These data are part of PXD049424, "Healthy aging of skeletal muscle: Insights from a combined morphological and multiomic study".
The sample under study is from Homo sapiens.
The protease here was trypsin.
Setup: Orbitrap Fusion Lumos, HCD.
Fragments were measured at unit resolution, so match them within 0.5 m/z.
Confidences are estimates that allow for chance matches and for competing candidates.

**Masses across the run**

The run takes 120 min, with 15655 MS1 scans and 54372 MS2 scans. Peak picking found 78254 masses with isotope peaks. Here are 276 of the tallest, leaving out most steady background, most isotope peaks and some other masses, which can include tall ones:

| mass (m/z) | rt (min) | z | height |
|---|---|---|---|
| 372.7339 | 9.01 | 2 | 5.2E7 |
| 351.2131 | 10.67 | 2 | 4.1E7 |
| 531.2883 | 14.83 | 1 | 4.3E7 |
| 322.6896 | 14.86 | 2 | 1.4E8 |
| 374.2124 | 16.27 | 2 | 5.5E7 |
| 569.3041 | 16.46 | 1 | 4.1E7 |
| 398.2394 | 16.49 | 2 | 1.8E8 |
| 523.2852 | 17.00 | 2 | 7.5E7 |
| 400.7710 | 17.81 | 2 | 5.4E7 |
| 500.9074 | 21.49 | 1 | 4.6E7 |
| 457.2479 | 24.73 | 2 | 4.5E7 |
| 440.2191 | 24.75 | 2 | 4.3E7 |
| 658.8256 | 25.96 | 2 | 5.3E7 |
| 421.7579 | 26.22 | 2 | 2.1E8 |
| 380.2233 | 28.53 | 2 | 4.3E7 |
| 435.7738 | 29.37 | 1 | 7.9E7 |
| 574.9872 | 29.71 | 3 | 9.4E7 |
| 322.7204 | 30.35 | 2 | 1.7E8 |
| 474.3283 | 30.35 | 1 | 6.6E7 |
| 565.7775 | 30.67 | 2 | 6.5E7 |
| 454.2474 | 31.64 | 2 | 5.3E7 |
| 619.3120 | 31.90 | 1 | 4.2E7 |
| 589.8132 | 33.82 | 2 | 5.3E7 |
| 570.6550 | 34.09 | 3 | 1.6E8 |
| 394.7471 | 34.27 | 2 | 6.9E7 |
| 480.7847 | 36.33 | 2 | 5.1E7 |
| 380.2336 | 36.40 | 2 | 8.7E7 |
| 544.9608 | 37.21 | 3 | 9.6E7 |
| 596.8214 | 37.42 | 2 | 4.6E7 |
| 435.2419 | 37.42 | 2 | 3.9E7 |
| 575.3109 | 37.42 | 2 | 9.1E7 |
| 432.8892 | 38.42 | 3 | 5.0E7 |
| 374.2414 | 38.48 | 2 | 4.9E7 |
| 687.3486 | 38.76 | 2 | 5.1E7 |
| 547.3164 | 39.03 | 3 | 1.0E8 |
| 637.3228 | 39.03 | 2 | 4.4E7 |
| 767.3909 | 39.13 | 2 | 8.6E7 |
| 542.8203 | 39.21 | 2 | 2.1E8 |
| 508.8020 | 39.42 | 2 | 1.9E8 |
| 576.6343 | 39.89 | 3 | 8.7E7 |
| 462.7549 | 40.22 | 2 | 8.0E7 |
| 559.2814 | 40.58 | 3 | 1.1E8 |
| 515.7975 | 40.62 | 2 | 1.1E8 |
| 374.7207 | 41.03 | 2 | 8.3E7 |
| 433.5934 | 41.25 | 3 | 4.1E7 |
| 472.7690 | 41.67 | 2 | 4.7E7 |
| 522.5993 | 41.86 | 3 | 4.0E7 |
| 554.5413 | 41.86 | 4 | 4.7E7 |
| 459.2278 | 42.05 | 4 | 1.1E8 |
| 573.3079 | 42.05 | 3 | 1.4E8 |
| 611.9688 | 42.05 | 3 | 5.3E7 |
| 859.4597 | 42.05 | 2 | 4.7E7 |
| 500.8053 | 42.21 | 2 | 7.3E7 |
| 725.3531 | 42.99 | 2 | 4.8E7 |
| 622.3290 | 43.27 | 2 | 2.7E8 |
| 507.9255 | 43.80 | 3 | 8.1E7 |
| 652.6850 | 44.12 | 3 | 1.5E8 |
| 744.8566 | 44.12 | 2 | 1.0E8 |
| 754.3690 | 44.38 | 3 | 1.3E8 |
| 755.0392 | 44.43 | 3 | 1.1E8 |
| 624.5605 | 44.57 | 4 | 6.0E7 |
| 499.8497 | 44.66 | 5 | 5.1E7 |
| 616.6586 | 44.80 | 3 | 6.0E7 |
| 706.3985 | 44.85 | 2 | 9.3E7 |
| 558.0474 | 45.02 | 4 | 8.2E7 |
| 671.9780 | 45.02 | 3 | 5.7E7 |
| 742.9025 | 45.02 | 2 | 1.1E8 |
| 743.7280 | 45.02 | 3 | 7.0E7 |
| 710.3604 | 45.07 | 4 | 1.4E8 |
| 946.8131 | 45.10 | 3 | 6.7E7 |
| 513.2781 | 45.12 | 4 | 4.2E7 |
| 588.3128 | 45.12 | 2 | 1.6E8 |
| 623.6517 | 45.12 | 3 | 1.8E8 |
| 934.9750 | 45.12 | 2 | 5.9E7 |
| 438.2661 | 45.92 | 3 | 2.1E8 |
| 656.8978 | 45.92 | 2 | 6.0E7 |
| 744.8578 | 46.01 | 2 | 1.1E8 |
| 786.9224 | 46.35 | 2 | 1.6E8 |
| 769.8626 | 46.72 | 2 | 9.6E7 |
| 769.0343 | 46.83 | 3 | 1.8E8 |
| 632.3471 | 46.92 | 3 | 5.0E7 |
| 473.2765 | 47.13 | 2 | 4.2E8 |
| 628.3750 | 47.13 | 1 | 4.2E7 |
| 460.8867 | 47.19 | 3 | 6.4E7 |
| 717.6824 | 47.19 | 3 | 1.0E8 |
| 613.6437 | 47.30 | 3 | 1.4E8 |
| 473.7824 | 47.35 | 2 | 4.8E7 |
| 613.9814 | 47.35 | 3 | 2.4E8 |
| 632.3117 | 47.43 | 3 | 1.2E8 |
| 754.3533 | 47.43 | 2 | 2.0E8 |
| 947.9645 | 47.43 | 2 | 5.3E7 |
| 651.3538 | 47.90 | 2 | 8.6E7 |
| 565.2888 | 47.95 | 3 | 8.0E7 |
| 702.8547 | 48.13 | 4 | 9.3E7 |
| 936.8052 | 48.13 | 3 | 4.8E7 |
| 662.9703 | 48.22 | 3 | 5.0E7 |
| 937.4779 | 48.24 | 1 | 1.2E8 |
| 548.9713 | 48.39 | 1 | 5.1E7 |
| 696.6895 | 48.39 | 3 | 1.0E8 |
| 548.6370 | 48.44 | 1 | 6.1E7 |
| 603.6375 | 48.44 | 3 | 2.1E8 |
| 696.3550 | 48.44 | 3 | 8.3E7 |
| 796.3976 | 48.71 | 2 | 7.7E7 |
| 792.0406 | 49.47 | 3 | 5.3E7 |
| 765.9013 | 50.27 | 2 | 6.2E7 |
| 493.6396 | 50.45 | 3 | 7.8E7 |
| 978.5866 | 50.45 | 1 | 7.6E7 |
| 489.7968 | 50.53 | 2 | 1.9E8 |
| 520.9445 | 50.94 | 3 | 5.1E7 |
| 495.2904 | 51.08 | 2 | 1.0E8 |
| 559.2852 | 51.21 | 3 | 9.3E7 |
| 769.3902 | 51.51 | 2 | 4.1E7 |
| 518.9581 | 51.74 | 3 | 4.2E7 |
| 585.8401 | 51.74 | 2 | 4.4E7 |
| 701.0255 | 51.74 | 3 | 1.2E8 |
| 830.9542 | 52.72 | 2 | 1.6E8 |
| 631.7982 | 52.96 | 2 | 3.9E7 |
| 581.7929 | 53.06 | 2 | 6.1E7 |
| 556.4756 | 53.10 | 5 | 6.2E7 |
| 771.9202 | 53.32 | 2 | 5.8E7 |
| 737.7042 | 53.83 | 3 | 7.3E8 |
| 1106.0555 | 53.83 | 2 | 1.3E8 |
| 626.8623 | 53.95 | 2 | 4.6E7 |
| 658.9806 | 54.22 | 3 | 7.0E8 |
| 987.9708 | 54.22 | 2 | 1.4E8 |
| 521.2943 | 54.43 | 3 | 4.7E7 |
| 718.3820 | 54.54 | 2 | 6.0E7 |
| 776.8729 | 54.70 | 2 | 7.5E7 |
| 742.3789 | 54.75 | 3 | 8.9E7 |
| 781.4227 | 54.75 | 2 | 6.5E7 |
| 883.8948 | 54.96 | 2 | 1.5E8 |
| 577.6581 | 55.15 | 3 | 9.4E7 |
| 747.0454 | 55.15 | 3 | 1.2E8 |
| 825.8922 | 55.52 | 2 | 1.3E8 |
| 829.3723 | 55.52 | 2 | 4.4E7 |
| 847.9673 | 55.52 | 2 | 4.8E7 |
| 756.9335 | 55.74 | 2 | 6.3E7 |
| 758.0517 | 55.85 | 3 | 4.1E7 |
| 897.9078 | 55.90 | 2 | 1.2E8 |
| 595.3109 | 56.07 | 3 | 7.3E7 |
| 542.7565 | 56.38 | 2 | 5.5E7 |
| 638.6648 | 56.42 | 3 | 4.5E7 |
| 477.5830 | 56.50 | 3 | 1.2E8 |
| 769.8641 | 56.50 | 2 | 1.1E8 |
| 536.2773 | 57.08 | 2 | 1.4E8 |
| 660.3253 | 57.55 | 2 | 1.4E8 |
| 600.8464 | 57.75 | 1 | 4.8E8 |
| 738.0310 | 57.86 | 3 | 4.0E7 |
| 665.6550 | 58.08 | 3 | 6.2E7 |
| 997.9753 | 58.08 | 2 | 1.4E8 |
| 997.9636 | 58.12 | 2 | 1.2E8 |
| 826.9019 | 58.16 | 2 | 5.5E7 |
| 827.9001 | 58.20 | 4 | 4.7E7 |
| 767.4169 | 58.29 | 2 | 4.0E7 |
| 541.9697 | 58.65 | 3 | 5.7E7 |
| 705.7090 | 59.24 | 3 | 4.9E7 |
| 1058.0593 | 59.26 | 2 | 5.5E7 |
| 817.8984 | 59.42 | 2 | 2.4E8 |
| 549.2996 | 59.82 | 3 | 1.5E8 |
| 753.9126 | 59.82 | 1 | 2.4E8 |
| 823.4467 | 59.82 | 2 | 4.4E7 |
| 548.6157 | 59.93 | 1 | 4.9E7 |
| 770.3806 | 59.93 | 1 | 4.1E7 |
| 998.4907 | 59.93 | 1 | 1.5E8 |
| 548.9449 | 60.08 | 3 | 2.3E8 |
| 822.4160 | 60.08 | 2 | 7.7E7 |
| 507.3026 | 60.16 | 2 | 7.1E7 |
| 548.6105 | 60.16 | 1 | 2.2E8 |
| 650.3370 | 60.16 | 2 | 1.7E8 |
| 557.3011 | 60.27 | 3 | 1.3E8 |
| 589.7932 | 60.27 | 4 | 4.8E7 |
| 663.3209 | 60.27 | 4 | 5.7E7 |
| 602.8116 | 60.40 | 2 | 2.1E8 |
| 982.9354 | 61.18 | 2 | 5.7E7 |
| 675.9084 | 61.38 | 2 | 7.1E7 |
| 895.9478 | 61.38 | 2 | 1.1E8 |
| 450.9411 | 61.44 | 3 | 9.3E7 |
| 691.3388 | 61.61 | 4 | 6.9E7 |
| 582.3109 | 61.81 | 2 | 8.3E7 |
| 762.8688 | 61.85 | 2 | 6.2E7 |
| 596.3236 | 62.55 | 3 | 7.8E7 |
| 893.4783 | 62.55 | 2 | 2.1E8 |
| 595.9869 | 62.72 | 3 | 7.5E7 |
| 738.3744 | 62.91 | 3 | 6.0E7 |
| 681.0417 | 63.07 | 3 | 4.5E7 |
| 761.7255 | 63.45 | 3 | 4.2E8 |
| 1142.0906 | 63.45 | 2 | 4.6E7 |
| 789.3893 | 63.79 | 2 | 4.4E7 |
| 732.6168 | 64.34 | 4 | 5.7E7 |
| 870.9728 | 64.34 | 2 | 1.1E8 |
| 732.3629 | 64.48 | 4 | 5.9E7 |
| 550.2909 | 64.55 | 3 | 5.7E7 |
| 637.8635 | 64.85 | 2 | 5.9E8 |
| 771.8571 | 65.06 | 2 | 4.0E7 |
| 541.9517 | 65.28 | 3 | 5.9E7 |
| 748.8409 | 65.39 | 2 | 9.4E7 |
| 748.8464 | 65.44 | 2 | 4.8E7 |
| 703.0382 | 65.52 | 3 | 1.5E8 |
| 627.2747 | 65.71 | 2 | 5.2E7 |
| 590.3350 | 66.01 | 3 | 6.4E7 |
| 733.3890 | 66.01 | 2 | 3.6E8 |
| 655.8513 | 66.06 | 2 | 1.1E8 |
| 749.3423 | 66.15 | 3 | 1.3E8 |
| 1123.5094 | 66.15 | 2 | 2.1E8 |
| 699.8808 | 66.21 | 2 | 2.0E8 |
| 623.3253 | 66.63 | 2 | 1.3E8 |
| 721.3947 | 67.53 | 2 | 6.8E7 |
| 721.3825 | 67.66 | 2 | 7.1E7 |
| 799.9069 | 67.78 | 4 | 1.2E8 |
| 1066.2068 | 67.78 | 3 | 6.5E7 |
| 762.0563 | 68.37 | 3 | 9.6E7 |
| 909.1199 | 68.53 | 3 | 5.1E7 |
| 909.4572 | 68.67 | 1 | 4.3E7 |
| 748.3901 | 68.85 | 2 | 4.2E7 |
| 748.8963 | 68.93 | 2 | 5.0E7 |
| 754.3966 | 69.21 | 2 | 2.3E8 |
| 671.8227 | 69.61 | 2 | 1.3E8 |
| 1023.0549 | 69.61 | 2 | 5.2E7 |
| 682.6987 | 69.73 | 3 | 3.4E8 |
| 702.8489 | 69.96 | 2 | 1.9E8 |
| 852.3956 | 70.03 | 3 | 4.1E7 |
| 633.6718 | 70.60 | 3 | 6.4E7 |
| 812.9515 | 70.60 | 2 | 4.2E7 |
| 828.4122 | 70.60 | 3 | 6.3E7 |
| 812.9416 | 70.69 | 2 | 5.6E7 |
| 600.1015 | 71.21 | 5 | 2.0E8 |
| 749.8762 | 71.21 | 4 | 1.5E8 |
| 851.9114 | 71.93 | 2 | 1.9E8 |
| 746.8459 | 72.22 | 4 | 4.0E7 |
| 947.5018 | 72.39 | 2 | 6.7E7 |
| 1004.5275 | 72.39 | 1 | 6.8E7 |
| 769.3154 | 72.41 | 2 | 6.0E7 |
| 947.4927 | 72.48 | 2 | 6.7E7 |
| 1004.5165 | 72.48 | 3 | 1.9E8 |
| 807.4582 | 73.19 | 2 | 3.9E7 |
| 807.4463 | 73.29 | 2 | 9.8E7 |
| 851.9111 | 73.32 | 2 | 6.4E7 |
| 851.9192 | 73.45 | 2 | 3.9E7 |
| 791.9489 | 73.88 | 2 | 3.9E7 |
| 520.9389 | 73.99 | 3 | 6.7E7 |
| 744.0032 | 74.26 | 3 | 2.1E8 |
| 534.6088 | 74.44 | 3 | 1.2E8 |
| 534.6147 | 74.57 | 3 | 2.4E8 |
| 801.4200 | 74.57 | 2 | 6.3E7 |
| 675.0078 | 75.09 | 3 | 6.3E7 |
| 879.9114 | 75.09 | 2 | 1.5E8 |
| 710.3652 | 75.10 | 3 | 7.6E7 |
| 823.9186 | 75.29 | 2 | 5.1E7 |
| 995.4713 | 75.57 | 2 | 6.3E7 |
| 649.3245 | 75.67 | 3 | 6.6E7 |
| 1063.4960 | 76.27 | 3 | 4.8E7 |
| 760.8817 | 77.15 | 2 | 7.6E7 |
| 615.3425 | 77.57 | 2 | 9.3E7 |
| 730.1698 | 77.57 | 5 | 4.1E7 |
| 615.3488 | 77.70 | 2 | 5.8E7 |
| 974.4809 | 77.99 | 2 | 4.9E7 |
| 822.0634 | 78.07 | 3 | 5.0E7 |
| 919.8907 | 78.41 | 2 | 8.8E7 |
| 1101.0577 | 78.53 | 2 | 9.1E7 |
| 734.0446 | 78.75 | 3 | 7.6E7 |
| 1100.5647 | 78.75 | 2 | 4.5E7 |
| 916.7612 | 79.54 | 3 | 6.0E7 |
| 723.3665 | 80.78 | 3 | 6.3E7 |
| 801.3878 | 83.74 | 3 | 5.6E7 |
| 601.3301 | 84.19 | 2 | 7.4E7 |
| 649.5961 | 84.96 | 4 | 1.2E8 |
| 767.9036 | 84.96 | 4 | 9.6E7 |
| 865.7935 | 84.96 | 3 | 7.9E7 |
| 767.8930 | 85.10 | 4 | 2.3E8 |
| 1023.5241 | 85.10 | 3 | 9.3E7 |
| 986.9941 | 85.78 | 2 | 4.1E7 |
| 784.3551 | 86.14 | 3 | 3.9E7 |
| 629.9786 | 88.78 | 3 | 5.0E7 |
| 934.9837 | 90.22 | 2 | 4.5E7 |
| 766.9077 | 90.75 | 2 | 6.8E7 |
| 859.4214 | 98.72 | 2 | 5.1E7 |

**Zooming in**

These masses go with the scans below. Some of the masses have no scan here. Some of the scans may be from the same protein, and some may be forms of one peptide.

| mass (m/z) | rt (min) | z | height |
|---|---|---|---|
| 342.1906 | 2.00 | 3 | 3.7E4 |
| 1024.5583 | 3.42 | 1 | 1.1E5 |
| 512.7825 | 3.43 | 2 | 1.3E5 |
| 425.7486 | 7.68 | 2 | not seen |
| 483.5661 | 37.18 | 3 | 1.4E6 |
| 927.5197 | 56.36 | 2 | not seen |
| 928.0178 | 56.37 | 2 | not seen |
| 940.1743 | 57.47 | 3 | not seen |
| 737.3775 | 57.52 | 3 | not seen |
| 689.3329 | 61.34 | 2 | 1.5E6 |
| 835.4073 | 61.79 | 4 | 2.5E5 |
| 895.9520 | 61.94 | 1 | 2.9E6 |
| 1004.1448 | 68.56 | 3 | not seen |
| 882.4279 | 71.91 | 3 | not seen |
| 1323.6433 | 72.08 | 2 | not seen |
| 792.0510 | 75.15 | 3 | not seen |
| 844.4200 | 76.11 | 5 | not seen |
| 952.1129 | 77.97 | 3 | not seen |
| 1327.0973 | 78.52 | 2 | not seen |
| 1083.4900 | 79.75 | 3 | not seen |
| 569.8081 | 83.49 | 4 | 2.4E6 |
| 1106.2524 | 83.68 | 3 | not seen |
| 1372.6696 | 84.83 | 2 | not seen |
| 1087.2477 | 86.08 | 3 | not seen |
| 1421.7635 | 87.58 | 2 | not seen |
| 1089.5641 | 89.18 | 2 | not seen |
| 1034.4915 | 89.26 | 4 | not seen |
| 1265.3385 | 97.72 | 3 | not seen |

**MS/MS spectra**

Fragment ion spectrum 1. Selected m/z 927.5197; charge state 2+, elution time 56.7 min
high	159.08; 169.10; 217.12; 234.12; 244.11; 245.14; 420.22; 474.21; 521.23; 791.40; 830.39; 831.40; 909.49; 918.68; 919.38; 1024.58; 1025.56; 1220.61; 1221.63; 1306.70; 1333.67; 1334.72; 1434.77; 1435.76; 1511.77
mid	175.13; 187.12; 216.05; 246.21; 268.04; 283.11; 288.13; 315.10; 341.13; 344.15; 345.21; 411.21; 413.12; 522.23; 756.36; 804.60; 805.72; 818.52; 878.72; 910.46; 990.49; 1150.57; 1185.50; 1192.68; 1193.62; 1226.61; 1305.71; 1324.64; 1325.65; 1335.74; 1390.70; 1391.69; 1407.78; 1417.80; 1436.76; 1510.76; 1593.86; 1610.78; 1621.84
Proposed sequence: LMVSVSGRPPPVITWSK
How sure: 99%
From: Titin (TTN, Q8WZ42)
Fragment annotation: {"y2": 234.12, "y3": 420.22, "y4": 521.23, "y9": 1024.58, "y12": 1324.64, "y14": 1510.76, "y14 2+": 756.36, "y15 2+": 805.72, "b2": 245.14, "b3": 344.15, "b12": 1220.61, "b13": 1333.67, "b14": 1434.77, "y2-H2O": 216.05, "b4-H2O": 413.12, "b9-H2O": 909.49, "b14-NH3": 1417.80, "a2": 217.12, "a12": 1192.68, "a13": 1305.71, "y7 or b8": 830.39, "parent-H2O 2+": 918.68, "Imm-W": 159.08, "y4 isotope": 522.23, "y9 isotope": 1025.56, "b12 isotope": 1221.63, "y12 isotope": 1325.65, "b13 isotope": 1334.72}

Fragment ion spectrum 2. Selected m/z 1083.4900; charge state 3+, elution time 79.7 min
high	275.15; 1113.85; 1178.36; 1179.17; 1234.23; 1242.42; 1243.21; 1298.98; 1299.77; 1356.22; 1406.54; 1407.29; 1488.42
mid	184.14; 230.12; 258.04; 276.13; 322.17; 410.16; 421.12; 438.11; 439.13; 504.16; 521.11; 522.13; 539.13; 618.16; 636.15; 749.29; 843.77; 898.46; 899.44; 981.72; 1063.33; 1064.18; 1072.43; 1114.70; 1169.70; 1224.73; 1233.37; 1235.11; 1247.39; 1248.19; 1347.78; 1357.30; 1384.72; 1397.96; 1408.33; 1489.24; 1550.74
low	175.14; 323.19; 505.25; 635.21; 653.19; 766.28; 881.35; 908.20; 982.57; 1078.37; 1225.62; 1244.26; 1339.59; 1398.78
Proposed sequence: C(cam)NYTNIQETYFEVTELTEDQRYEFR
How sure: 99%
From: Titin (TTN, Q8WZ42)
Fragment annotation: {"y1": 175.14, "y2": 322.17, "y6": 898.46, "y13 2+": 843.77, "y14 2+": 908.20, "y15 2+": 981.72, "y16 2+": 1063.33, "y17 2+": 1113.85, "y18 2+": 1178.36, "y19 2+": 1242.42, "y20 2+": 1298.98, "y22 2+": 1406.54, "b2": 275.15, "b3": 438.11, "b4": 539.13, "b5": 653.19, "b6": 766.28, "y6-NH3": 881.35, "y10-NH3": 1339.59, "b2-NH3": 258.04, "b3-NH3": 421.12, "b4-H2O": 521.11, "b4-NH3": 522.13, "b5-H2O": 635.21, "b5-NH3": 636.15, "b6-NH3": 749.29, "a3": 410.16, "b3 isotope": 439.13, "y6 isotope": 899.44}

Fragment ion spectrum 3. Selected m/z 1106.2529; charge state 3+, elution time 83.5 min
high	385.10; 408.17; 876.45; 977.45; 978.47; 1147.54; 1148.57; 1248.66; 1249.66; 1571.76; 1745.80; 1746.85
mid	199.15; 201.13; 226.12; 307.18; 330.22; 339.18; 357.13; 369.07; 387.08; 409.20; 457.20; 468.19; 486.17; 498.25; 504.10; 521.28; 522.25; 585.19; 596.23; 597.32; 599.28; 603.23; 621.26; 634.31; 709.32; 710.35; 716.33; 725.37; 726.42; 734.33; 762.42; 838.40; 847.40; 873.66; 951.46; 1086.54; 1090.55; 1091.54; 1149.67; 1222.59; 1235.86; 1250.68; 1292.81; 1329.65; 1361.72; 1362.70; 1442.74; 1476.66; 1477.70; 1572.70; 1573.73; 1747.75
Proposed sequence: EAFSSVIIKEPQIEPTADLTGITNQLITC(cam)K
How sure: 99%
From: Titin (TTN, Q8WZ42)
Fragment annotation: {"y2": 307.18, "y3": 408.17, "y4": 521.28, "y5": 634.31, "y6": 762.42, "y7": 876.45, "y8": 977.45, "y9": 1090.55, "y10": 1147.54, "y11": 1248.66, "y12": 1361.72, "y13": 1476.66, "y16": 1745.80, "y16 2+": 873.66, "y22 2+": 1235.86, "b2": 201.13, "b6": 621.26, "b7": 734.33, "b8": 847.40, "b12": 1329.65, "b13": 1442.74, "b14": 1571.76, "b6-H2O": 603.23, "b7-H2O": 716.33, "b10-H2O": 1086.54, "y3 isotope": 409.20, "y9 isotope": 1091.54, "y10 isotope": 1148.57, "y11 isotope": 1249.66, "y12 isotope": 1362.70, "y13 isotope": 1477.70, "b14 isotope": 1572.70, "y16 isotope": 1746.85}

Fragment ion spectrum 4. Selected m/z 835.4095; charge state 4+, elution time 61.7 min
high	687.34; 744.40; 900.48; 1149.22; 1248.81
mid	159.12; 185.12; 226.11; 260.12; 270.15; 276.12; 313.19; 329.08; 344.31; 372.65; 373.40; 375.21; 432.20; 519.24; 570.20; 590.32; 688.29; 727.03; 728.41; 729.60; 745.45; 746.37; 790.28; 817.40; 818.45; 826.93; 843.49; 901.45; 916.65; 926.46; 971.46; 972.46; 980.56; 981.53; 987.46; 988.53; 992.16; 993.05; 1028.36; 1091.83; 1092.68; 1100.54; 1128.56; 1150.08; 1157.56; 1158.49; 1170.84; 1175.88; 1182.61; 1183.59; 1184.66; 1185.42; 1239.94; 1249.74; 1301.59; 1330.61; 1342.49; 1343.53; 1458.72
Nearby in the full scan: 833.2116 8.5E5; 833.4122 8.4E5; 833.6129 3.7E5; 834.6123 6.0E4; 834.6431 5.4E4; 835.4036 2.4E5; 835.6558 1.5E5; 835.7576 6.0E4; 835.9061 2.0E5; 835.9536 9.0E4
Proposed sequence: FKVTGLTEGNEYEFHVMAENAAGVGPASGISR
How sure: 90%
From: Titin (TTN, Q8WZ42)
Fragment annotation: {"y4": 432.20, "y5": 519.24, "y5 2+": 260.12, "y6": 590.32, "y7": 687.34, "y7 2+": 344.31, "y8": 744.40, "y8 2+": 372.65, "y9": 843.49, "y10": 900.48, "y11": 971.46, "b2": 276.12, "b16 2+": 926.46, "b17 2+": 992.16, "b20 2+": 1149.22, "b21 2+": 1184.66, "b21 3+": 790.28, "b23 2+": 1248.81, "y3 or b3": 375.21, "y7 isotope": 688.29, "y8 isotope": 745.45, "y10 isotope": 901.45, "y11 isotope": 972.46}

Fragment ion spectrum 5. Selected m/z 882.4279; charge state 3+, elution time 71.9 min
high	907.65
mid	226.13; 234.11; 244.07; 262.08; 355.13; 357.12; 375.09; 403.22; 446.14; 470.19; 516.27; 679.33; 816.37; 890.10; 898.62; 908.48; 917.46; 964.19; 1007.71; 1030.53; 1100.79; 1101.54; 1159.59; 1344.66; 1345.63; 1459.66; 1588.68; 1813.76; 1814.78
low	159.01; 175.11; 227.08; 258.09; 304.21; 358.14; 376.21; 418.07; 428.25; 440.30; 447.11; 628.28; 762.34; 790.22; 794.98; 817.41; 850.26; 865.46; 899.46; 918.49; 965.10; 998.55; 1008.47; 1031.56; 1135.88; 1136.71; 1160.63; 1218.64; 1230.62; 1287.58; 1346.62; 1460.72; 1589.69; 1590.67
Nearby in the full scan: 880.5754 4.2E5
Proposed sequence: C(cam)TLAWSLPQEDGGAEITHYIVER
How sure: 99%
From: Titin (TTN, Q8WZ42)
Fragment annotation: {"y1": 175.11, "y2": 304.21, "y3": 403.22, "y4": 516.27, "y5": 679.33, "y6": 816.37, "y7": 917.46, "y8": 1030.53, "y9": 1159.59, "y10": 1230.62, "y11": 1287.58, "y12": 1344.66, "y13": 1459.66, "y14": 1588.68, "y14 2+": 794.98, "y16": 1813.76, "y16 2+": 907.65, "y17 2+": 964.19, "y18 2+": 1007.71, "y19 2+": 1100.79, "y20 2+": 1135.88, "b2": 262.08, "b3": 375.09, "b4": 446.14, "y16-H2O 2+": 898.62, "y18-H2O 2+": 998.55, "b2-H2O": 244.07, "b3-H2O": 357.12, "b4-H2O": 428.25, "a2": 234.11, "a4": 418.07, "Imm-W": 159.01, "b3-H2O isotope": 358.14, "b3 isotope": 376.21, "b4 isotope": 447.11, "y6 isotope": 817.41, "y7 isotope": 918.49, "y8 isotope": 1031.56, "y9 isotope": 1160.63, "y12 isotope": 1345.63, "y13 isotope": 1460.72, "y14 isotope": 1589.69, "y16 isotope": 1814.78}

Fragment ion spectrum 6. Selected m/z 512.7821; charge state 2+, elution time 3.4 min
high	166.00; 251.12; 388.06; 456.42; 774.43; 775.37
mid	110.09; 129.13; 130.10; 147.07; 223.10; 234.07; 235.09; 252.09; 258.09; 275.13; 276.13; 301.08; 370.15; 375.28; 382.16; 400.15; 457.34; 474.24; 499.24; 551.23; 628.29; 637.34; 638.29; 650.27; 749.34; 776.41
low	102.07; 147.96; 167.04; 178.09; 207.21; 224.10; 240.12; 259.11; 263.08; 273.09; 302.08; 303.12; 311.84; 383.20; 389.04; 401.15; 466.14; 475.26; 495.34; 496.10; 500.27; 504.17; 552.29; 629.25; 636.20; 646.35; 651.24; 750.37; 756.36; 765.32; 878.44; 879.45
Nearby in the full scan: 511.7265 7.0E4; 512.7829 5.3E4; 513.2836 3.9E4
Proposed sequence: IHHYVVEK
How sure: 99%
From: Titin (TTN, Q8WZ42)
Fragment annotation: {"y1": 147.07, "y2": 276.13, "y3": 375.28, "y4": 474.24, "y5": 637.34, "y6": 774.43, "y7 2+": 456.42, "b2": 251.12, "b4": 551.23, "b5": 650.27, "b6": 749.34, "b7": 878.44, "y1-H2O": 129.13, "y2-H2O": 258.09, "y6-H2O": 756.36, "b3-H2O": 370.15, "a2": 223.10, "b3 or y6 2+": 388.06, "Imm-H": 110.09, "y4 isotope": 475.26, "b4 isotope": 552.29, "y5 isotope": 638.29, "b5 isotope": 651.24}

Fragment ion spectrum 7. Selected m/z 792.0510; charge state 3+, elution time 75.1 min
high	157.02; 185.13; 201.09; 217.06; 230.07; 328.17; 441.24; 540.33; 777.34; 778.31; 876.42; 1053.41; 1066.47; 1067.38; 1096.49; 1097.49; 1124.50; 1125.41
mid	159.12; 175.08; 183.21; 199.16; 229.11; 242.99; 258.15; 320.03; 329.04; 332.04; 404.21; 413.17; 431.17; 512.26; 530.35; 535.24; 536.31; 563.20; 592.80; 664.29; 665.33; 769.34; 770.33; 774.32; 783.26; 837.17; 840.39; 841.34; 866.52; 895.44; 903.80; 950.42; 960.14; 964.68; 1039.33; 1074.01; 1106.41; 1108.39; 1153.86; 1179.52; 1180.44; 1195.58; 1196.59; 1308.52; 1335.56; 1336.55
Proposed sequence: TKPMYDGGTDIVGYVLEMQEK
How sure: 99%
From: Titin (TTN, Q8WZ42)
Fragment annotation: {"y3": 404.21, "y4": 535.24, "y5": 664.29, "y6": 777.34, "y7": 876.42, "y9": 1096.49, "y10": 1195.58, "y11": 1308.52, "b2": 230.07, "b10": 1066.47, "b11": 1179.52, "b13": 1335.56, "y2-H2O": 258.15, "b4-NH3": 441.24, "y6 isotope": 778.31, "b10 isotope": 1067.38, "y9 isotope": 1097.49, "b11 isotope": 1180.44, "y10 isotope": 1196.59, "b13 isotope": 1336.55}

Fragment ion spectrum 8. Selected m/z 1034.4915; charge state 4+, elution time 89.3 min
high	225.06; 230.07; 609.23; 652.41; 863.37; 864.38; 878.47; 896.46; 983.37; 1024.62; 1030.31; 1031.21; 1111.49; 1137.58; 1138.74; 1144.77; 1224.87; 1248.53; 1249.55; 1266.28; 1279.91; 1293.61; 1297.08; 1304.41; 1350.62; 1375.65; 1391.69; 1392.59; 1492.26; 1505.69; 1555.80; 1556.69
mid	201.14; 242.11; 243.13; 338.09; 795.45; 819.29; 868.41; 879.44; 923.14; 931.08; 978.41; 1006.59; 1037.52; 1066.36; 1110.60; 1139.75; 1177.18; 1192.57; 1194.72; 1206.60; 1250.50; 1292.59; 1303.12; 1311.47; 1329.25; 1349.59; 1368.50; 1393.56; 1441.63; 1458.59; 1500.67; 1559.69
Proposed sequence: HSISLAWTKPMYDGGTDIVGYVLEMQEKDTDQWYR via the M+2 peak
How sure: 60%
Other candidates: HSISLAWTKPMYDGGTDIVGYVLEMQ(deam)EKDTDQWYR via the M+1 peak (confidence 35%)
A deamidated peptide is hard to tell from a heavier isotope of the unmodified one.
From: Titin (TTN, Q8WZ42)
Fragment annotation under the best match: {"y4": 652.41, "y6": 868.41, "y7": 983.37, "y8": 1111.49, "y10": 1368.50, "y19 2+": 1194.72, "y24 2+": 1441.63, "b2": 225.06, "b6": 609.23, "b7": 795.45, "b8": 896.46, "b9": 1024.62, "b17 2+": 931.08, "b8-H2O": 878.47, "b9-H2O": 1006.59, "b18-H2O 2+": 978.41, "a14": 1559.69, "y2 or b3": 338.09, "y32 3+ or b33 3+": 1266.28, "b8-H2O isotope": 879.44}

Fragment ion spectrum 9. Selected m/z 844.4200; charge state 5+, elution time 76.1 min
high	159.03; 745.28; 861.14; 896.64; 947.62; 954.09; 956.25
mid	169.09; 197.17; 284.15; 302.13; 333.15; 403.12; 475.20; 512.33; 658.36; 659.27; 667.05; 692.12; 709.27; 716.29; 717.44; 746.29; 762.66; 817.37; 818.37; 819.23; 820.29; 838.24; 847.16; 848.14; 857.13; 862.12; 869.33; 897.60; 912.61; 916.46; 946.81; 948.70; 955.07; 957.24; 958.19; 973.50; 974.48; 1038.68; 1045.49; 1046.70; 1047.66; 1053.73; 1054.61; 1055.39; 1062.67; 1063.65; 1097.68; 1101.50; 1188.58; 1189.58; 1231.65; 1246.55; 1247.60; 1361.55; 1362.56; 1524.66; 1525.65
Proposed sequence: IPGPPGKPVIYNVTSDGMSLTWDAPVYDGGSEVTGFHVEK via the M+1 peak
How sure: 98%
From: Titin (TTN, Q8WZ42)
Fragment annotation: {"y4": 512.33, "y5": 659.27, "y6": 716.29, "y7": 817.37, "y8": 916.46, "y9": 1045.49, "y12": 1246.55, "y13": 1361.55, "y14": 1524.66, "y16 2+": 861.14, "y17 2+": 896.64, "y18 2+": 954.09, "y20 2+": 1097.68, "b13 2+": 667.05, "b17 2+": 847.16, "b18 2+": 912.61, "b19 2+": 956.25, "y22-H2O 2+": 1188.58, "b11-H2O": 1101.50, "Imm-W": 159.03, "y12 isotope": 1247.60, "y13 isotope": 1362.56, "y14 isotope": 1525.65}

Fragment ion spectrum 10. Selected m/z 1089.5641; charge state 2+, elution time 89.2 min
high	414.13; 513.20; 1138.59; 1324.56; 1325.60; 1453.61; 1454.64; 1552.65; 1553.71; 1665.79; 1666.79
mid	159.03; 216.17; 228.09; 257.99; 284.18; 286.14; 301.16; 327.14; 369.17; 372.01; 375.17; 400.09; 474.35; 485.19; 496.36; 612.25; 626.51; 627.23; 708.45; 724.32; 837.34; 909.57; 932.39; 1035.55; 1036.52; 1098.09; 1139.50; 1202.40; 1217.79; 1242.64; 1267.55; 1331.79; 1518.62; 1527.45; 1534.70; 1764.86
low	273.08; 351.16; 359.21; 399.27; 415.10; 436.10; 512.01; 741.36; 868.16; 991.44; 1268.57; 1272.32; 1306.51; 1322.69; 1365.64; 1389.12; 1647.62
Proposed sequence: LNWVIVEGECPTLSYVVTR
How sure: 99%
From: Titin (TTN, Q8WZ42)
Fragment annotation: {"y3": 375.17, "y4": 474.35, "y6": 724.32, "y9": 1035.55, "y10": 1138.59, "y11": 1267.55, "y12": 1324.56, "y13": 1453.61, "y14": 1552.65, "y15": 1665.79, "y16": 1764.86, "b2": 228.09, "b3": 414.13, "b4": 513.20, "y2-H2O": 257.99, "y12-H2O": 1306.51, "y14-H2O": 1534.70, "y15-H2O": 1647.62, "b6-NH3": 708.45, "a4": 485.19, "b7-NH3 or y7": 837.34, "Imm-W": 159.03, "b3 isotope": 415.10, "y9 isotope": 1036.52, "y10 isotope": 1139.50, "y11 isotope": 1268.57, "y12 isotope": 1325.60, "y14 isotope": 1553.71, "y15 isotope": 1666.79}

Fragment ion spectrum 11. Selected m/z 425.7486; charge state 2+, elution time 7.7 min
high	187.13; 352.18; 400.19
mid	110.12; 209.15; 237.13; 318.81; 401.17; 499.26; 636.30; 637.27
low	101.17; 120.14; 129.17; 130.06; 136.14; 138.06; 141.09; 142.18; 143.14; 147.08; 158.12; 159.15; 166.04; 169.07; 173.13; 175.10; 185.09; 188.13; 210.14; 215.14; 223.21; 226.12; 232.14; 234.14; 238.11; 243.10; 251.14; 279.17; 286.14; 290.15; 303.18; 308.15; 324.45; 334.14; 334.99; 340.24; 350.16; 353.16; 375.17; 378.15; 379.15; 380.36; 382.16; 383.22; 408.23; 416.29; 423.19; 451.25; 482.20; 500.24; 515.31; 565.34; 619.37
Proposed sequence: TIHVPAGR
How sure: 99%
From: Titin (TTN, Q8WZ42)
Fragment annotation: {"y1": 175.10, "y3": 303.18, "y4": 400.19, "y5": 499.26, "y6": 636.30, "y6 2+": 318.81, "b3": 352.18, "b4": 451.25, "y4-H2O": 382.16, "y4-NH3": 383.22, "b3-H2O": 334.14, "a2": 187.13, "Imm-H": 110.12, "b3 isotope": 353.16, "y4 isotope": 401.17, "y5 isotope": 500.24, "y6 isotope": 637.27}

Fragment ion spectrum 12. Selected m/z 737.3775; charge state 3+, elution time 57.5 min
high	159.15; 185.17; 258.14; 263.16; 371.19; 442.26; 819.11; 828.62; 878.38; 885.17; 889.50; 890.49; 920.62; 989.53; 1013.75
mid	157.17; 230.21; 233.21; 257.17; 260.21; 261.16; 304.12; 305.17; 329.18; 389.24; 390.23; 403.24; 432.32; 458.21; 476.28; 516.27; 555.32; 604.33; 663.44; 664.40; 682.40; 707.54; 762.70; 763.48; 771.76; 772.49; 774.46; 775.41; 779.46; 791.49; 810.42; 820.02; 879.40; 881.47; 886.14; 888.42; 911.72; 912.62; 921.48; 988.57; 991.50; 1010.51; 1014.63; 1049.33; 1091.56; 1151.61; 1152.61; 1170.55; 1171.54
Proposed sequence: LAWALIEDKC(cam)EAQSYTAIK
How sure: 99%
From: Titin (TTN, Q8WZ42)
Fragment annotation: {"y2": 260.21, "y4": 432.32, "y6": 682.40, "y7": 810.42, "y8": 881.47, "y9": 1010.51, "y10": 1170.55, "y12 2+": 707.54, "y13 2+": 771.76, "y14 2+": 828.62, "y15 2+": 885.17, "y16 2+": 920.62, "y17 2+": 1013.75, "y18 2+": 1049.33, "b2": 185.17, "b3": 371.19, "b4": 442.26, "b5": 555.32, "b8": 912.62, "b7-H2O": 779.46, "a2": 157.17, "Imm-W": 159.15, "y10 isotope": 1171.54}

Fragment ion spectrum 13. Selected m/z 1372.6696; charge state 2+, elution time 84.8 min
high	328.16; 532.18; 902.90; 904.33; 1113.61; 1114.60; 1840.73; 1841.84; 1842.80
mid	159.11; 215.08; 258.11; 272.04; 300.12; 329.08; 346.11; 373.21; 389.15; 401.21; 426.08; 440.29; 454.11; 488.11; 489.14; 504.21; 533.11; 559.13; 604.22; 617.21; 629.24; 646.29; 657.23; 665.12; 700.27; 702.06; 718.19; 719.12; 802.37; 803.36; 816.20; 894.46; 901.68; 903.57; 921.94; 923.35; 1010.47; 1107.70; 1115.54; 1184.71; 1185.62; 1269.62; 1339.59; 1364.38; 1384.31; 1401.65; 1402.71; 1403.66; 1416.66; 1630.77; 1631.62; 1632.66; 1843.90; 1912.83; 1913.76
Proposed sequence: MTLWWDAPLNDGC(cam)APITHYIIEK
How sure: 99%
From: Titin (TTN, Q8WZ42)
Fragment annotation: {"y3": 389.15, "y6": 802.37, "y7": 903.57, "y9": 1113.61, "y10": 1184.71, "y12": 1401.65, "y14": 1630.77, "y16": 1840.73, "b3": 346.11, "b4": 532.18, "b5": 718.19, "b7": 904.33, "b14": 1631.62, "b16": 1841.84, "y2-H2O": 258.11, "b2-H2O": 215.08, "b3-H2O": 328.16, "b5-H2O": 700.27, "a4": 504.21, "Imm-W": 159.11, "b4 isotope": 533.11, "y9 isotope": 1114.60, "y10 isotope": 1185.62, "b14 isotope": 1632.66, "b16 isotope": 1842.80}

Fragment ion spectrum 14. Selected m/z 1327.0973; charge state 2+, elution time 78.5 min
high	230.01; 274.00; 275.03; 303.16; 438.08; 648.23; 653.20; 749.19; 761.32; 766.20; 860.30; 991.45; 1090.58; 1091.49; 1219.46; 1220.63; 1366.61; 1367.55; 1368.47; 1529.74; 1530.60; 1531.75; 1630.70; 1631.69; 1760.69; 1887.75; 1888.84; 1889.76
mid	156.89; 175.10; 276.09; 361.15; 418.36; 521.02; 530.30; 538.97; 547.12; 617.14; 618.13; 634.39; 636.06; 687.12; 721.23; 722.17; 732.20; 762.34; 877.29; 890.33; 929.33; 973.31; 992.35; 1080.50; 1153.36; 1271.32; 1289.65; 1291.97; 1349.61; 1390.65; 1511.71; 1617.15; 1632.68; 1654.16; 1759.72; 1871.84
Compared with scan 2, this peptide measures about 595.27 Da lighter. Recurring here: scan 2's b2, b3, b4, b5, b6 and y1. Shifted by that mass: scan 2's y6 to 303.16 (y2 here).
Proposed sequence: C(cam)NYTNIQETYFEVTELTEDQR
How sure: 99%
From: Titin (TTN, Q8WZ42)
Fragment annotation: {"y1": 175.10, "y2": 303.16, "y4": 547.12, "y5": 648.23, "y6": 761.32, "y7": 890.33, "y8": 991.45, "y9": 1090.58, "y10": 1219.46, "y11": 1366.61, "y12": 1529.74, "y13": 1630.70, "y14": 1759.72, "y15": 1887.75, "b2": 275.03, "b3": 438.08, "b4": 538.97, "b5": 653.20, "b6": 766.20, "y8-H2O": 973.31, "y11-NH3": 1349.61, "y12-H2O": 1511.71, "b4-H2O": 521.02, "b5-NH3": 636.06, "b6-NH3": 749.19, "b7-NH3": 877.29, "y6 isotope": 762.34, "y8 isotope": 992.35, "y9 isotope": 1091.49, "y10 isotope": 1220.63, "y11 isotope": 1367.55, "y12 isotope": 1530.60, "y15 isotope": 1888.84}

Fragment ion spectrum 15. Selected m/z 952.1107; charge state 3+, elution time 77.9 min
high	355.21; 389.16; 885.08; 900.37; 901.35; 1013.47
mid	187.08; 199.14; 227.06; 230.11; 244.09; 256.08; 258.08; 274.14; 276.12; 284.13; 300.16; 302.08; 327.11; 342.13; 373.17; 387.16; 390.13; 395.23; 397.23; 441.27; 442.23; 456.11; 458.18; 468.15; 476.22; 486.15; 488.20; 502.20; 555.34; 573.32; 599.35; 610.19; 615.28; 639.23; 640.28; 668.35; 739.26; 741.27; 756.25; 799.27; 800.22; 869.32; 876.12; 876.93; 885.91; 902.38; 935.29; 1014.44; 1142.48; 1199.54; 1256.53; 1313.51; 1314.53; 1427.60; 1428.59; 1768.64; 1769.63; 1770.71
Proposed sequence: ADSVILSWDVPEDNGGGEITC(cam)YSIEK
How sure: 99%
From: Titin (TTN, Q8WZ42)
Fragment annotation: {"y2": 276.12, "y3": 389.16, "y4": 476.22, "y5": 639.23, "y6": 799.27, "y7": 900.37, "y8": 1013.47, "y9": 1142.48, "y10": 1199.54, "y11": 1256.53, "y12": 1313.51, "y16": 1768.64, "y16 2+": 885.08, "b2": 187.08, "b3": 274.14, "b4": 373.17, "b5": 486.15, "b6": 599.35, "b6 2+": 300.16, "y2-H2O": 258.08, "y16-H2O 2+": 876.12, "b3-H2O": 256.08, "b4-H2O": 355.21, "b5-H2O": 468.15, "b7-H2O": 668.35, "y4-H2O or a5": 458.18, "y13 or b13": 1427.60, "y3 isotope": 390.13, "y6 isotope": 800.22, "y7 isotope": 901.35, "y8 isotope": 1014.44, "y16 isotope": 1769.63}

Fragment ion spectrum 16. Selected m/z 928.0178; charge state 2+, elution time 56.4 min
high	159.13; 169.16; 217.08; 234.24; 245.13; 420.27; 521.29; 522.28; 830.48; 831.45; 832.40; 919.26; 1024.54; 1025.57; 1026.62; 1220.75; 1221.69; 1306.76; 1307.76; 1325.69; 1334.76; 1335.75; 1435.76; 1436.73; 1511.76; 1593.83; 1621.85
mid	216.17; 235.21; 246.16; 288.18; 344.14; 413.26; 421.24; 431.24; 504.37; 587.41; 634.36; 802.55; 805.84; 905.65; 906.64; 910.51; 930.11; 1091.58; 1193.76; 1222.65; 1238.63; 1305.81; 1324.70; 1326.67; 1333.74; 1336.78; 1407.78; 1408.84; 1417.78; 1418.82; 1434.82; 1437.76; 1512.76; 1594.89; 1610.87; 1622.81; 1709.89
Proposed sequence: no peptide assigned

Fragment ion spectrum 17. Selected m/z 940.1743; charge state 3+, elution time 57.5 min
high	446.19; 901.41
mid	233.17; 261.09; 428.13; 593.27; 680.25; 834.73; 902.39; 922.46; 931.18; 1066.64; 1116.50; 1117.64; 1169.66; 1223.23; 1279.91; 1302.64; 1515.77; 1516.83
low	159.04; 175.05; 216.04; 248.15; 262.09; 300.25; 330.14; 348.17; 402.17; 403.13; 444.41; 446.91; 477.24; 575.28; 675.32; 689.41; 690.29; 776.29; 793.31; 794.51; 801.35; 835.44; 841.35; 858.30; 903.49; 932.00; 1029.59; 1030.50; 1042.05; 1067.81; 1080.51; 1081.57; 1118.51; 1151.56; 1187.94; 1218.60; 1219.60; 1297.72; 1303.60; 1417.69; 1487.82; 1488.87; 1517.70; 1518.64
Proposed sequence: LFIAYQ(deam)GRPTPTAVWSKPDSNLSLR
How sure: 45%
Other candidates: LFIAYQGRPTPTAVWSKPDSNLSLR via the M+1 peak (confidence 10%); LFIAYQGR(cit)PTPTAVWSKPDSNLSLR (confidence 10%); LFIAYQGRPTPTAVWSKPDSN(deam)LSLR (confidence 10%)
From: Titin (TTN, Q8WZ42), if the peptide is right
Fragment annotation under the best match: {"y1": 175.05, "y6": 689.41, "y8": 901.41, "y10": 1116.50, "y11": 1302.64, "y19 2+": 1042.05, "y22 2+": 1223.23, "y23 2+": 1279.91, "b2": 261.09, "b7": 794.51, "b13": 1417.69, "b7-H2O": 776.29, "a2": 233.17, "a8": 922.46, "Imm-W": 159.04, "y6 isotope": 690.29, "y8 isotope": 902.39, "y11 isotope": 1303.60}

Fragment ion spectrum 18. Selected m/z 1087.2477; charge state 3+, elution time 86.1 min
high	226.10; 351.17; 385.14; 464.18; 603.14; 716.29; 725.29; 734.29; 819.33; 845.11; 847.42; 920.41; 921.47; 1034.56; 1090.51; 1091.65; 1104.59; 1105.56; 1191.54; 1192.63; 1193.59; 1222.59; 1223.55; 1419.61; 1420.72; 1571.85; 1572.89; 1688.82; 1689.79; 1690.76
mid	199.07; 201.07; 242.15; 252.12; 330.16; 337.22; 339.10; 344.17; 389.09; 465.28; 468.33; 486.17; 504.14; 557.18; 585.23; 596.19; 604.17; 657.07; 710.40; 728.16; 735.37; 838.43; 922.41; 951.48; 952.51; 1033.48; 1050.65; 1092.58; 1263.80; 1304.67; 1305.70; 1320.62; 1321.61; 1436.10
Relative to scan 3, the neutral mass is about 57.02 Da lighter. Shared peaks include that scan's b2, b7, b8 and b14. Shifted by that mass: that scan's y3 to 351.17, y4 to 464.18, y7 to 819.33, y8 to 920.41, y9 to 1033.48.
Proposed sequence: EAFSSVIIKEPQIEPTADLTGITNQLITCK
How sure: 99%
From: Titin (TTN, Q8WZ42)
Fragment annotation: {"y3": 351.17, "y4": 464.18, "y7": 819.33, "y8": 920.41, "y9": 1033.48, "y10": 1090.51, "y11": 1191.54, "y11 2+": 596.19, "y12": 1304.67, "y13": 1419.61, "y13 2+": 710.40, "y16": 1688.82, "y16 2+": 845.11, "y23 2+": 1263.80, "y24 2+": 1320.62, "b2": 201.07, "b7": 734.29, "b8": 847.42, "b10": 1104.59, "b14": 1571.85, "b5-H2O": 504.14, "b7-H2O": 716.29, "y8 isotope": 921.47, "y11 isotope": 1192.63, "y12 isotope": 1305.70, "y13 isotope": 1420.72, "b14 isotope": 1572.89, "y16 isotope": 1689.79}

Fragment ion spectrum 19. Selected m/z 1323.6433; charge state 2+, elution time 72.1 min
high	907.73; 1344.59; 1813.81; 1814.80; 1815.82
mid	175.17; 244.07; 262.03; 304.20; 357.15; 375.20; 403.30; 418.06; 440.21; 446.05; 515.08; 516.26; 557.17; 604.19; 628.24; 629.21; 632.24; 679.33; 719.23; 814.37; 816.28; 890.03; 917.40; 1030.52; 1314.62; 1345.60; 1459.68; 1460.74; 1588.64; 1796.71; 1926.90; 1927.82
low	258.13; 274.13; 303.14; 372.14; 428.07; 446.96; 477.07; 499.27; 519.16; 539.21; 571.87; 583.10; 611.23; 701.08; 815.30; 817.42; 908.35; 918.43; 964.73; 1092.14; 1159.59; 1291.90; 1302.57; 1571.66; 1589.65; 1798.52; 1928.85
Proposed sequence: C(cam)TLAWSLPQEDGGAEITHYIVER via the M+1 peak
How sure: 95%
From: Titin (TTN, Q8WZ42)
Fragment annotation: {"y1": 175.17, "y2": 304.20, "y3": 403.30, "y4": 516.26, "y5": 679.33, "y6": 816.28, "y7": 917.40, "y8": 1030.52, "y9": 1159.59, "y12": 1344.59, "y13": 1459.68, "y14": 1588.64, "y16": 1813.81, "y16 2+": 907.73, "y17": 1926.90, "b2": 262.03, "b3": 375.20, "b4": 446.05, "b5": 632.24, "b6": 719.23, "y4-NH3": 499.27, "y14-NH3": 1571.66, "y16-NH3": 1796.71, "b2-H2O": 244.07, "b3-H2O": 357.15, "b4-H2O": 428.07, "b6-H2O": 701.08, "b7-H2O": 814.37, "a4": 418.06, "a5": 604.19, "b4 isotope": 446.96, "b7-H2O isotope": 815.30, "y6 isotope": 817.42, "y7 isotope": 918.43, "y12 isotope": 1345.60, "y14 isotope": 1589.65, "y16 isotope": 1814.80, "y17 isotope": 1927.82}

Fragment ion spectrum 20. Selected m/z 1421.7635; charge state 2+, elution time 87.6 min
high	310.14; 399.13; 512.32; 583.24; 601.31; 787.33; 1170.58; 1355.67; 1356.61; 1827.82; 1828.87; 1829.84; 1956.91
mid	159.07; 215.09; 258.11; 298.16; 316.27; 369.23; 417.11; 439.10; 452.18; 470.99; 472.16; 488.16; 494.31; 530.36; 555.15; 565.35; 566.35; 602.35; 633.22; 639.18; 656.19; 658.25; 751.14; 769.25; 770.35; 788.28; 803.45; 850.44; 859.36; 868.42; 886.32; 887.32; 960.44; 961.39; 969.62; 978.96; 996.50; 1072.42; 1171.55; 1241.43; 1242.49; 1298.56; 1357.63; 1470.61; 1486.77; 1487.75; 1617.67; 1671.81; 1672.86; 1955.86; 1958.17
Proposed sequence: TTITIAWVKPLFDGGAPITGYTVEYK via the M+1 peak
How sure: 99%
From: Titin (TTN, Q8WZ42)
Fragment annotation: {"y2": 310.14, "y3": 439.10, "y5": 639.18, "y7": 859.36, "y8": 960.44, "y10": 1170.58, "y12": 1298.56, "y13": 1355.67, "y14": 1470.61, "y15": 1617.67, "y17": 1827.82, "y18": 1955.86, "y18 2+": 978.96, "b3": 316.27, "b4": 417.11, "b5": 530.36, "b6": 601.31, "b7": 787.33, "b8": 886.32, "b13": 1486.77, "b16": 1671.81, "y18-H2O 2+": 969.62, "b3-H2O": 298.16, "b4-H2O": 399.13, "b5-H2O": 512.32, "b6-H2O": 583.24, "b8-H2O": 868.42, "b9-H2O": 996.50, "Imm-W": 159.07, "b6 isotope": 602.35, "b7 isotope": 788.28, "b8 isotope": 887.32, "y8 isotope": 961.39, "y10 isotope": 1171.55, "b13 isotope": 1487.75, "y17 isotope": 1828.87, "y18 isotope": 1956.91}

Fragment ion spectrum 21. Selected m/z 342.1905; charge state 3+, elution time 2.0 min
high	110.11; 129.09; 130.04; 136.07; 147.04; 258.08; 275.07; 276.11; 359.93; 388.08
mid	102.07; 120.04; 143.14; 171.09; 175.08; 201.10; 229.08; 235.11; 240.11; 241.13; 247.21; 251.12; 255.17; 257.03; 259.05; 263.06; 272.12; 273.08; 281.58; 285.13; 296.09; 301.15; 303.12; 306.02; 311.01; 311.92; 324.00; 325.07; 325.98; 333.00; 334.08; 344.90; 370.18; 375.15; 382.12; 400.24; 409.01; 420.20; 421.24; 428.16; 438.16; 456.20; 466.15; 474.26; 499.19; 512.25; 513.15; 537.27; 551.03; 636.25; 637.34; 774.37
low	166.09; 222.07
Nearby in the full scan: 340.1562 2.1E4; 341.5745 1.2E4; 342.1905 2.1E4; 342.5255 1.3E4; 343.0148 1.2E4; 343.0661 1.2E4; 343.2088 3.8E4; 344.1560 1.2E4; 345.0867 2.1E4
The same neutral mass as scan 6, at another charge. Recurring here: that scan's b2, y1, y3, y4, y5 and y6.
Proposed sequence: IHHYVVEK
How sure: 99%
From: Titin (TTN, Q8WZ42)
Fragment annotation: {"y1": 147.04, "y3": 375.15, "y4": 474.26, "y5": 637.34, "y6": 774.37, "b2": 251.12, "y1-H2O": 129.09, "b3-H2O": 370.18, "b3 or y6 2+": 388.08, "y7 2+ or y4-H2O": 456.20, "Imm-H": 110.11, "Imm-Y": 136.07}

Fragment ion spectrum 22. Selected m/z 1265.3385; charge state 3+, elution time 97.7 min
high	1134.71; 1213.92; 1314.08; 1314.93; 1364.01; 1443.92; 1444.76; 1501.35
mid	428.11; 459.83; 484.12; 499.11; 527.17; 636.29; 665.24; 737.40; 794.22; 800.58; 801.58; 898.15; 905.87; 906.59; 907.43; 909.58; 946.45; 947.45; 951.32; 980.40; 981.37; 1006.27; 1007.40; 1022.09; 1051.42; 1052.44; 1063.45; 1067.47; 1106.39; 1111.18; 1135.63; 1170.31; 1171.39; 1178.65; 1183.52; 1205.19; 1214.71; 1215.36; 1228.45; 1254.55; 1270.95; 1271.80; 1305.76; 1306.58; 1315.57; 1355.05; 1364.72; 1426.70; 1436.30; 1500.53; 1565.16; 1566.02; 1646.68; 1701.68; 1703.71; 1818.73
Proposed sequence: EDVGTYELC(cam)VSNSAGSITVPITIIVLDRPGPPGPIR via the M+1 peak
How sure: 90%
From: Titin (TTN, Q8WZ42)
Fragment annotation: {"y6": 636.29, "y9": 946.45, "y19 2+": 1006.27, "y21 2+": 1106.39, "y22 2+": 1134.71, "y23 2+": 1170.31, "y24 2+": 1213.92, "y25 2+": 1270.95, "y26 2+": 1314.08, "y27 2+": 1364.01, "y27 3+": 909.58, "y28 2+": 1443.92, "y29 2+": 1500.53, "y30 2+": 1565.16, "y31 2+": 1646.68, "b6": 665.24, "b7": 794.22, "b9": 1067.47, "b5-H2O": 484.12, "y9 isotope": 947.45}

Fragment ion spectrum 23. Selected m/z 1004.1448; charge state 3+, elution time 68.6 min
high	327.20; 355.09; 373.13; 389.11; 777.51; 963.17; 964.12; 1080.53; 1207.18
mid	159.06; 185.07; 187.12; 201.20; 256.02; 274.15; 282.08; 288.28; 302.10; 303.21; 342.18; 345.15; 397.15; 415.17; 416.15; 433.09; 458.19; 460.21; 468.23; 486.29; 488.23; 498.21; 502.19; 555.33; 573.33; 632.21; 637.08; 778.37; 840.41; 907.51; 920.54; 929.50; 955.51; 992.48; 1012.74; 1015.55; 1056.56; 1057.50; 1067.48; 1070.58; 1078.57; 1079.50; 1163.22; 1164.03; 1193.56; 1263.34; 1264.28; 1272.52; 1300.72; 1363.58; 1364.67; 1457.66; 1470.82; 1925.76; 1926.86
Relative to scan 15, the neutral mass is about 156.10 Da heavier. The peaks in common include scan 15's b2, b3, b4 and b5. Moved by the same mass, divided by the ion's charge: scan 15's y6 to 955.51 (y7 here), y7 to 1056.56 (y8 here), y16 2+ to 963.17 (y17 2+ here).
Proposed sequence: ADSVILSWDVPEDNGGGEITC(cam)YSIEKR
How sure: 90%
From: Titin (TTN, Q8WZ42)
Fragment annotation: {"y2": 303.21, "y7": 955.51, "y8": 1056.56, "y17 2+": 963.17, "y18 2+": 1012.74, "y20 2+": 1163.22, "y22 2+": 1263.34, "b2": 187.12, "b3": 274.15, "b4": 373.13, "b5": 486.29, "y6-H2O": 777.51, "b5-H2O": 468.23, "Imm-W": 159.06, "y6-H2O isotope": 778.37, "y8 isotope": 1057.50}

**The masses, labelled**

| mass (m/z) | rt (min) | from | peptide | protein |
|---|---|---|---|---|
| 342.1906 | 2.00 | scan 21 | IHHYVVEK | TTN |
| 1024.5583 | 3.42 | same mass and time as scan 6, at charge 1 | IHHYVVEK | TTN |
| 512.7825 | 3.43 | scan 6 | IHHYVVEK | TTN |
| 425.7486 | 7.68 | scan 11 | TIHVPAGR | TTN |
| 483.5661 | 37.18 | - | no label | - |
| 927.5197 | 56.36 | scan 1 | LMVSVSGRPPPVITWSK | TTN |
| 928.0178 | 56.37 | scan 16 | no label | - |
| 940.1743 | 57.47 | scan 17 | LFIAYQ(deam)GRPTPTAVWSKPDSNLSLR (only a guess) | TTN, if the peptide is right |
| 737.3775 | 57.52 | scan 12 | LAWALIEDKC(cam)EAQSYTAIK | TTN |
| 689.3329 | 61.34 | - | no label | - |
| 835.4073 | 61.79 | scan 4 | FKVTGLTEGNEYEFHVMAENAAGVGPASGISR | TTN |
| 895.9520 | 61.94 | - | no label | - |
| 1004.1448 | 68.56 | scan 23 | ADSVILSWDVPEDNGGGEITC(cam)YSIEKR | TTN |
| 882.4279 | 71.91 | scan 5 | C(cam)TLAWSLPQEDGGAEITHYIVER | TTN |
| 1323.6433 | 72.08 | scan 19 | C(cam)TLAWSLPQEDGGAEITHYIVER via the M+1 peak | TTN |
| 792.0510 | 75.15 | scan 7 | TKPMYDGGTDIVGYVLEMQEK | TTN |
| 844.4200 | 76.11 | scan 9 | IPGPPGKPVIYNVTSDGMSLTWDAPVYDGGSEVTGFHVEK via the M+1 peak | TTN |
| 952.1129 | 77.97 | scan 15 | ADSVILSWDVPEDNGGGEITC(cam)YSIEK | TTN |
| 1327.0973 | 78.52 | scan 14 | C(cam)NYTNIQETYFEVTELTEDQR | TTN |
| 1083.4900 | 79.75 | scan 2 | C(cam)NYTNIQETYFEVTELTEDQRYEFR | TTN |
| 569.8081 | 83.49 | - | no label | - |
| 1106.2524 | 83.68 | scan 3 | EAFSSVIIKEPQIEPTADLTGITNQLITC(cam)K | TTN |
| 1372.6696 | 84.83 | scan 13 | MTLWWDAPLNDGC(cam)APITHYIIEK | TTN |
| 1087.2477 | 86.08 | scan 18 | EAFSSVIIKEPQIEPTADLTGITNQLITCK | TTN |
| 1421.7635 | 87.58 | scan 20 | TTITIAWVKPLFDGGAPITGYTVEYK via the M+1 peak | TTN |
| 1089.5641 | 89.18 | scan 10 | LNWVIVEGECPTLSYVVTR | TTN |
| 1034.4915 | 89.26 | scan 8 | HSISLAWTKPMYDGGTDIVGYVLEMQEKDTDQWYR via the M+2 peak (uncertain) | TTN |
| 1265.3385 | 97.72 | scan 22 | EDVGTYELC(cam)VSNSAGSITVPITIIVLDRPGPPGPIR via the M+1 peak | TTN |

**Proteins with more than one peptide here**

- Scans 1, 2, 3, 4, 5, 6, 7, 8, 9, 10, 11, 12, 13, 14, 15, 18, 19, 20, 21, 22 and 23: 18 peptides of Titin (TTN, Q8WZ42). These scans cover residues 26387-26422, 26661-26685, 27025-27050, 28598-28624, 28683-28722, 28996-29018, 29024-29042, 29139-29170, 29407-29414, 29558-29587, 30084-30106, 30112-30130, 30283-30317, 30393-30409 and 30674-30681 of its 34350 residues. Scan 17 may belong here too.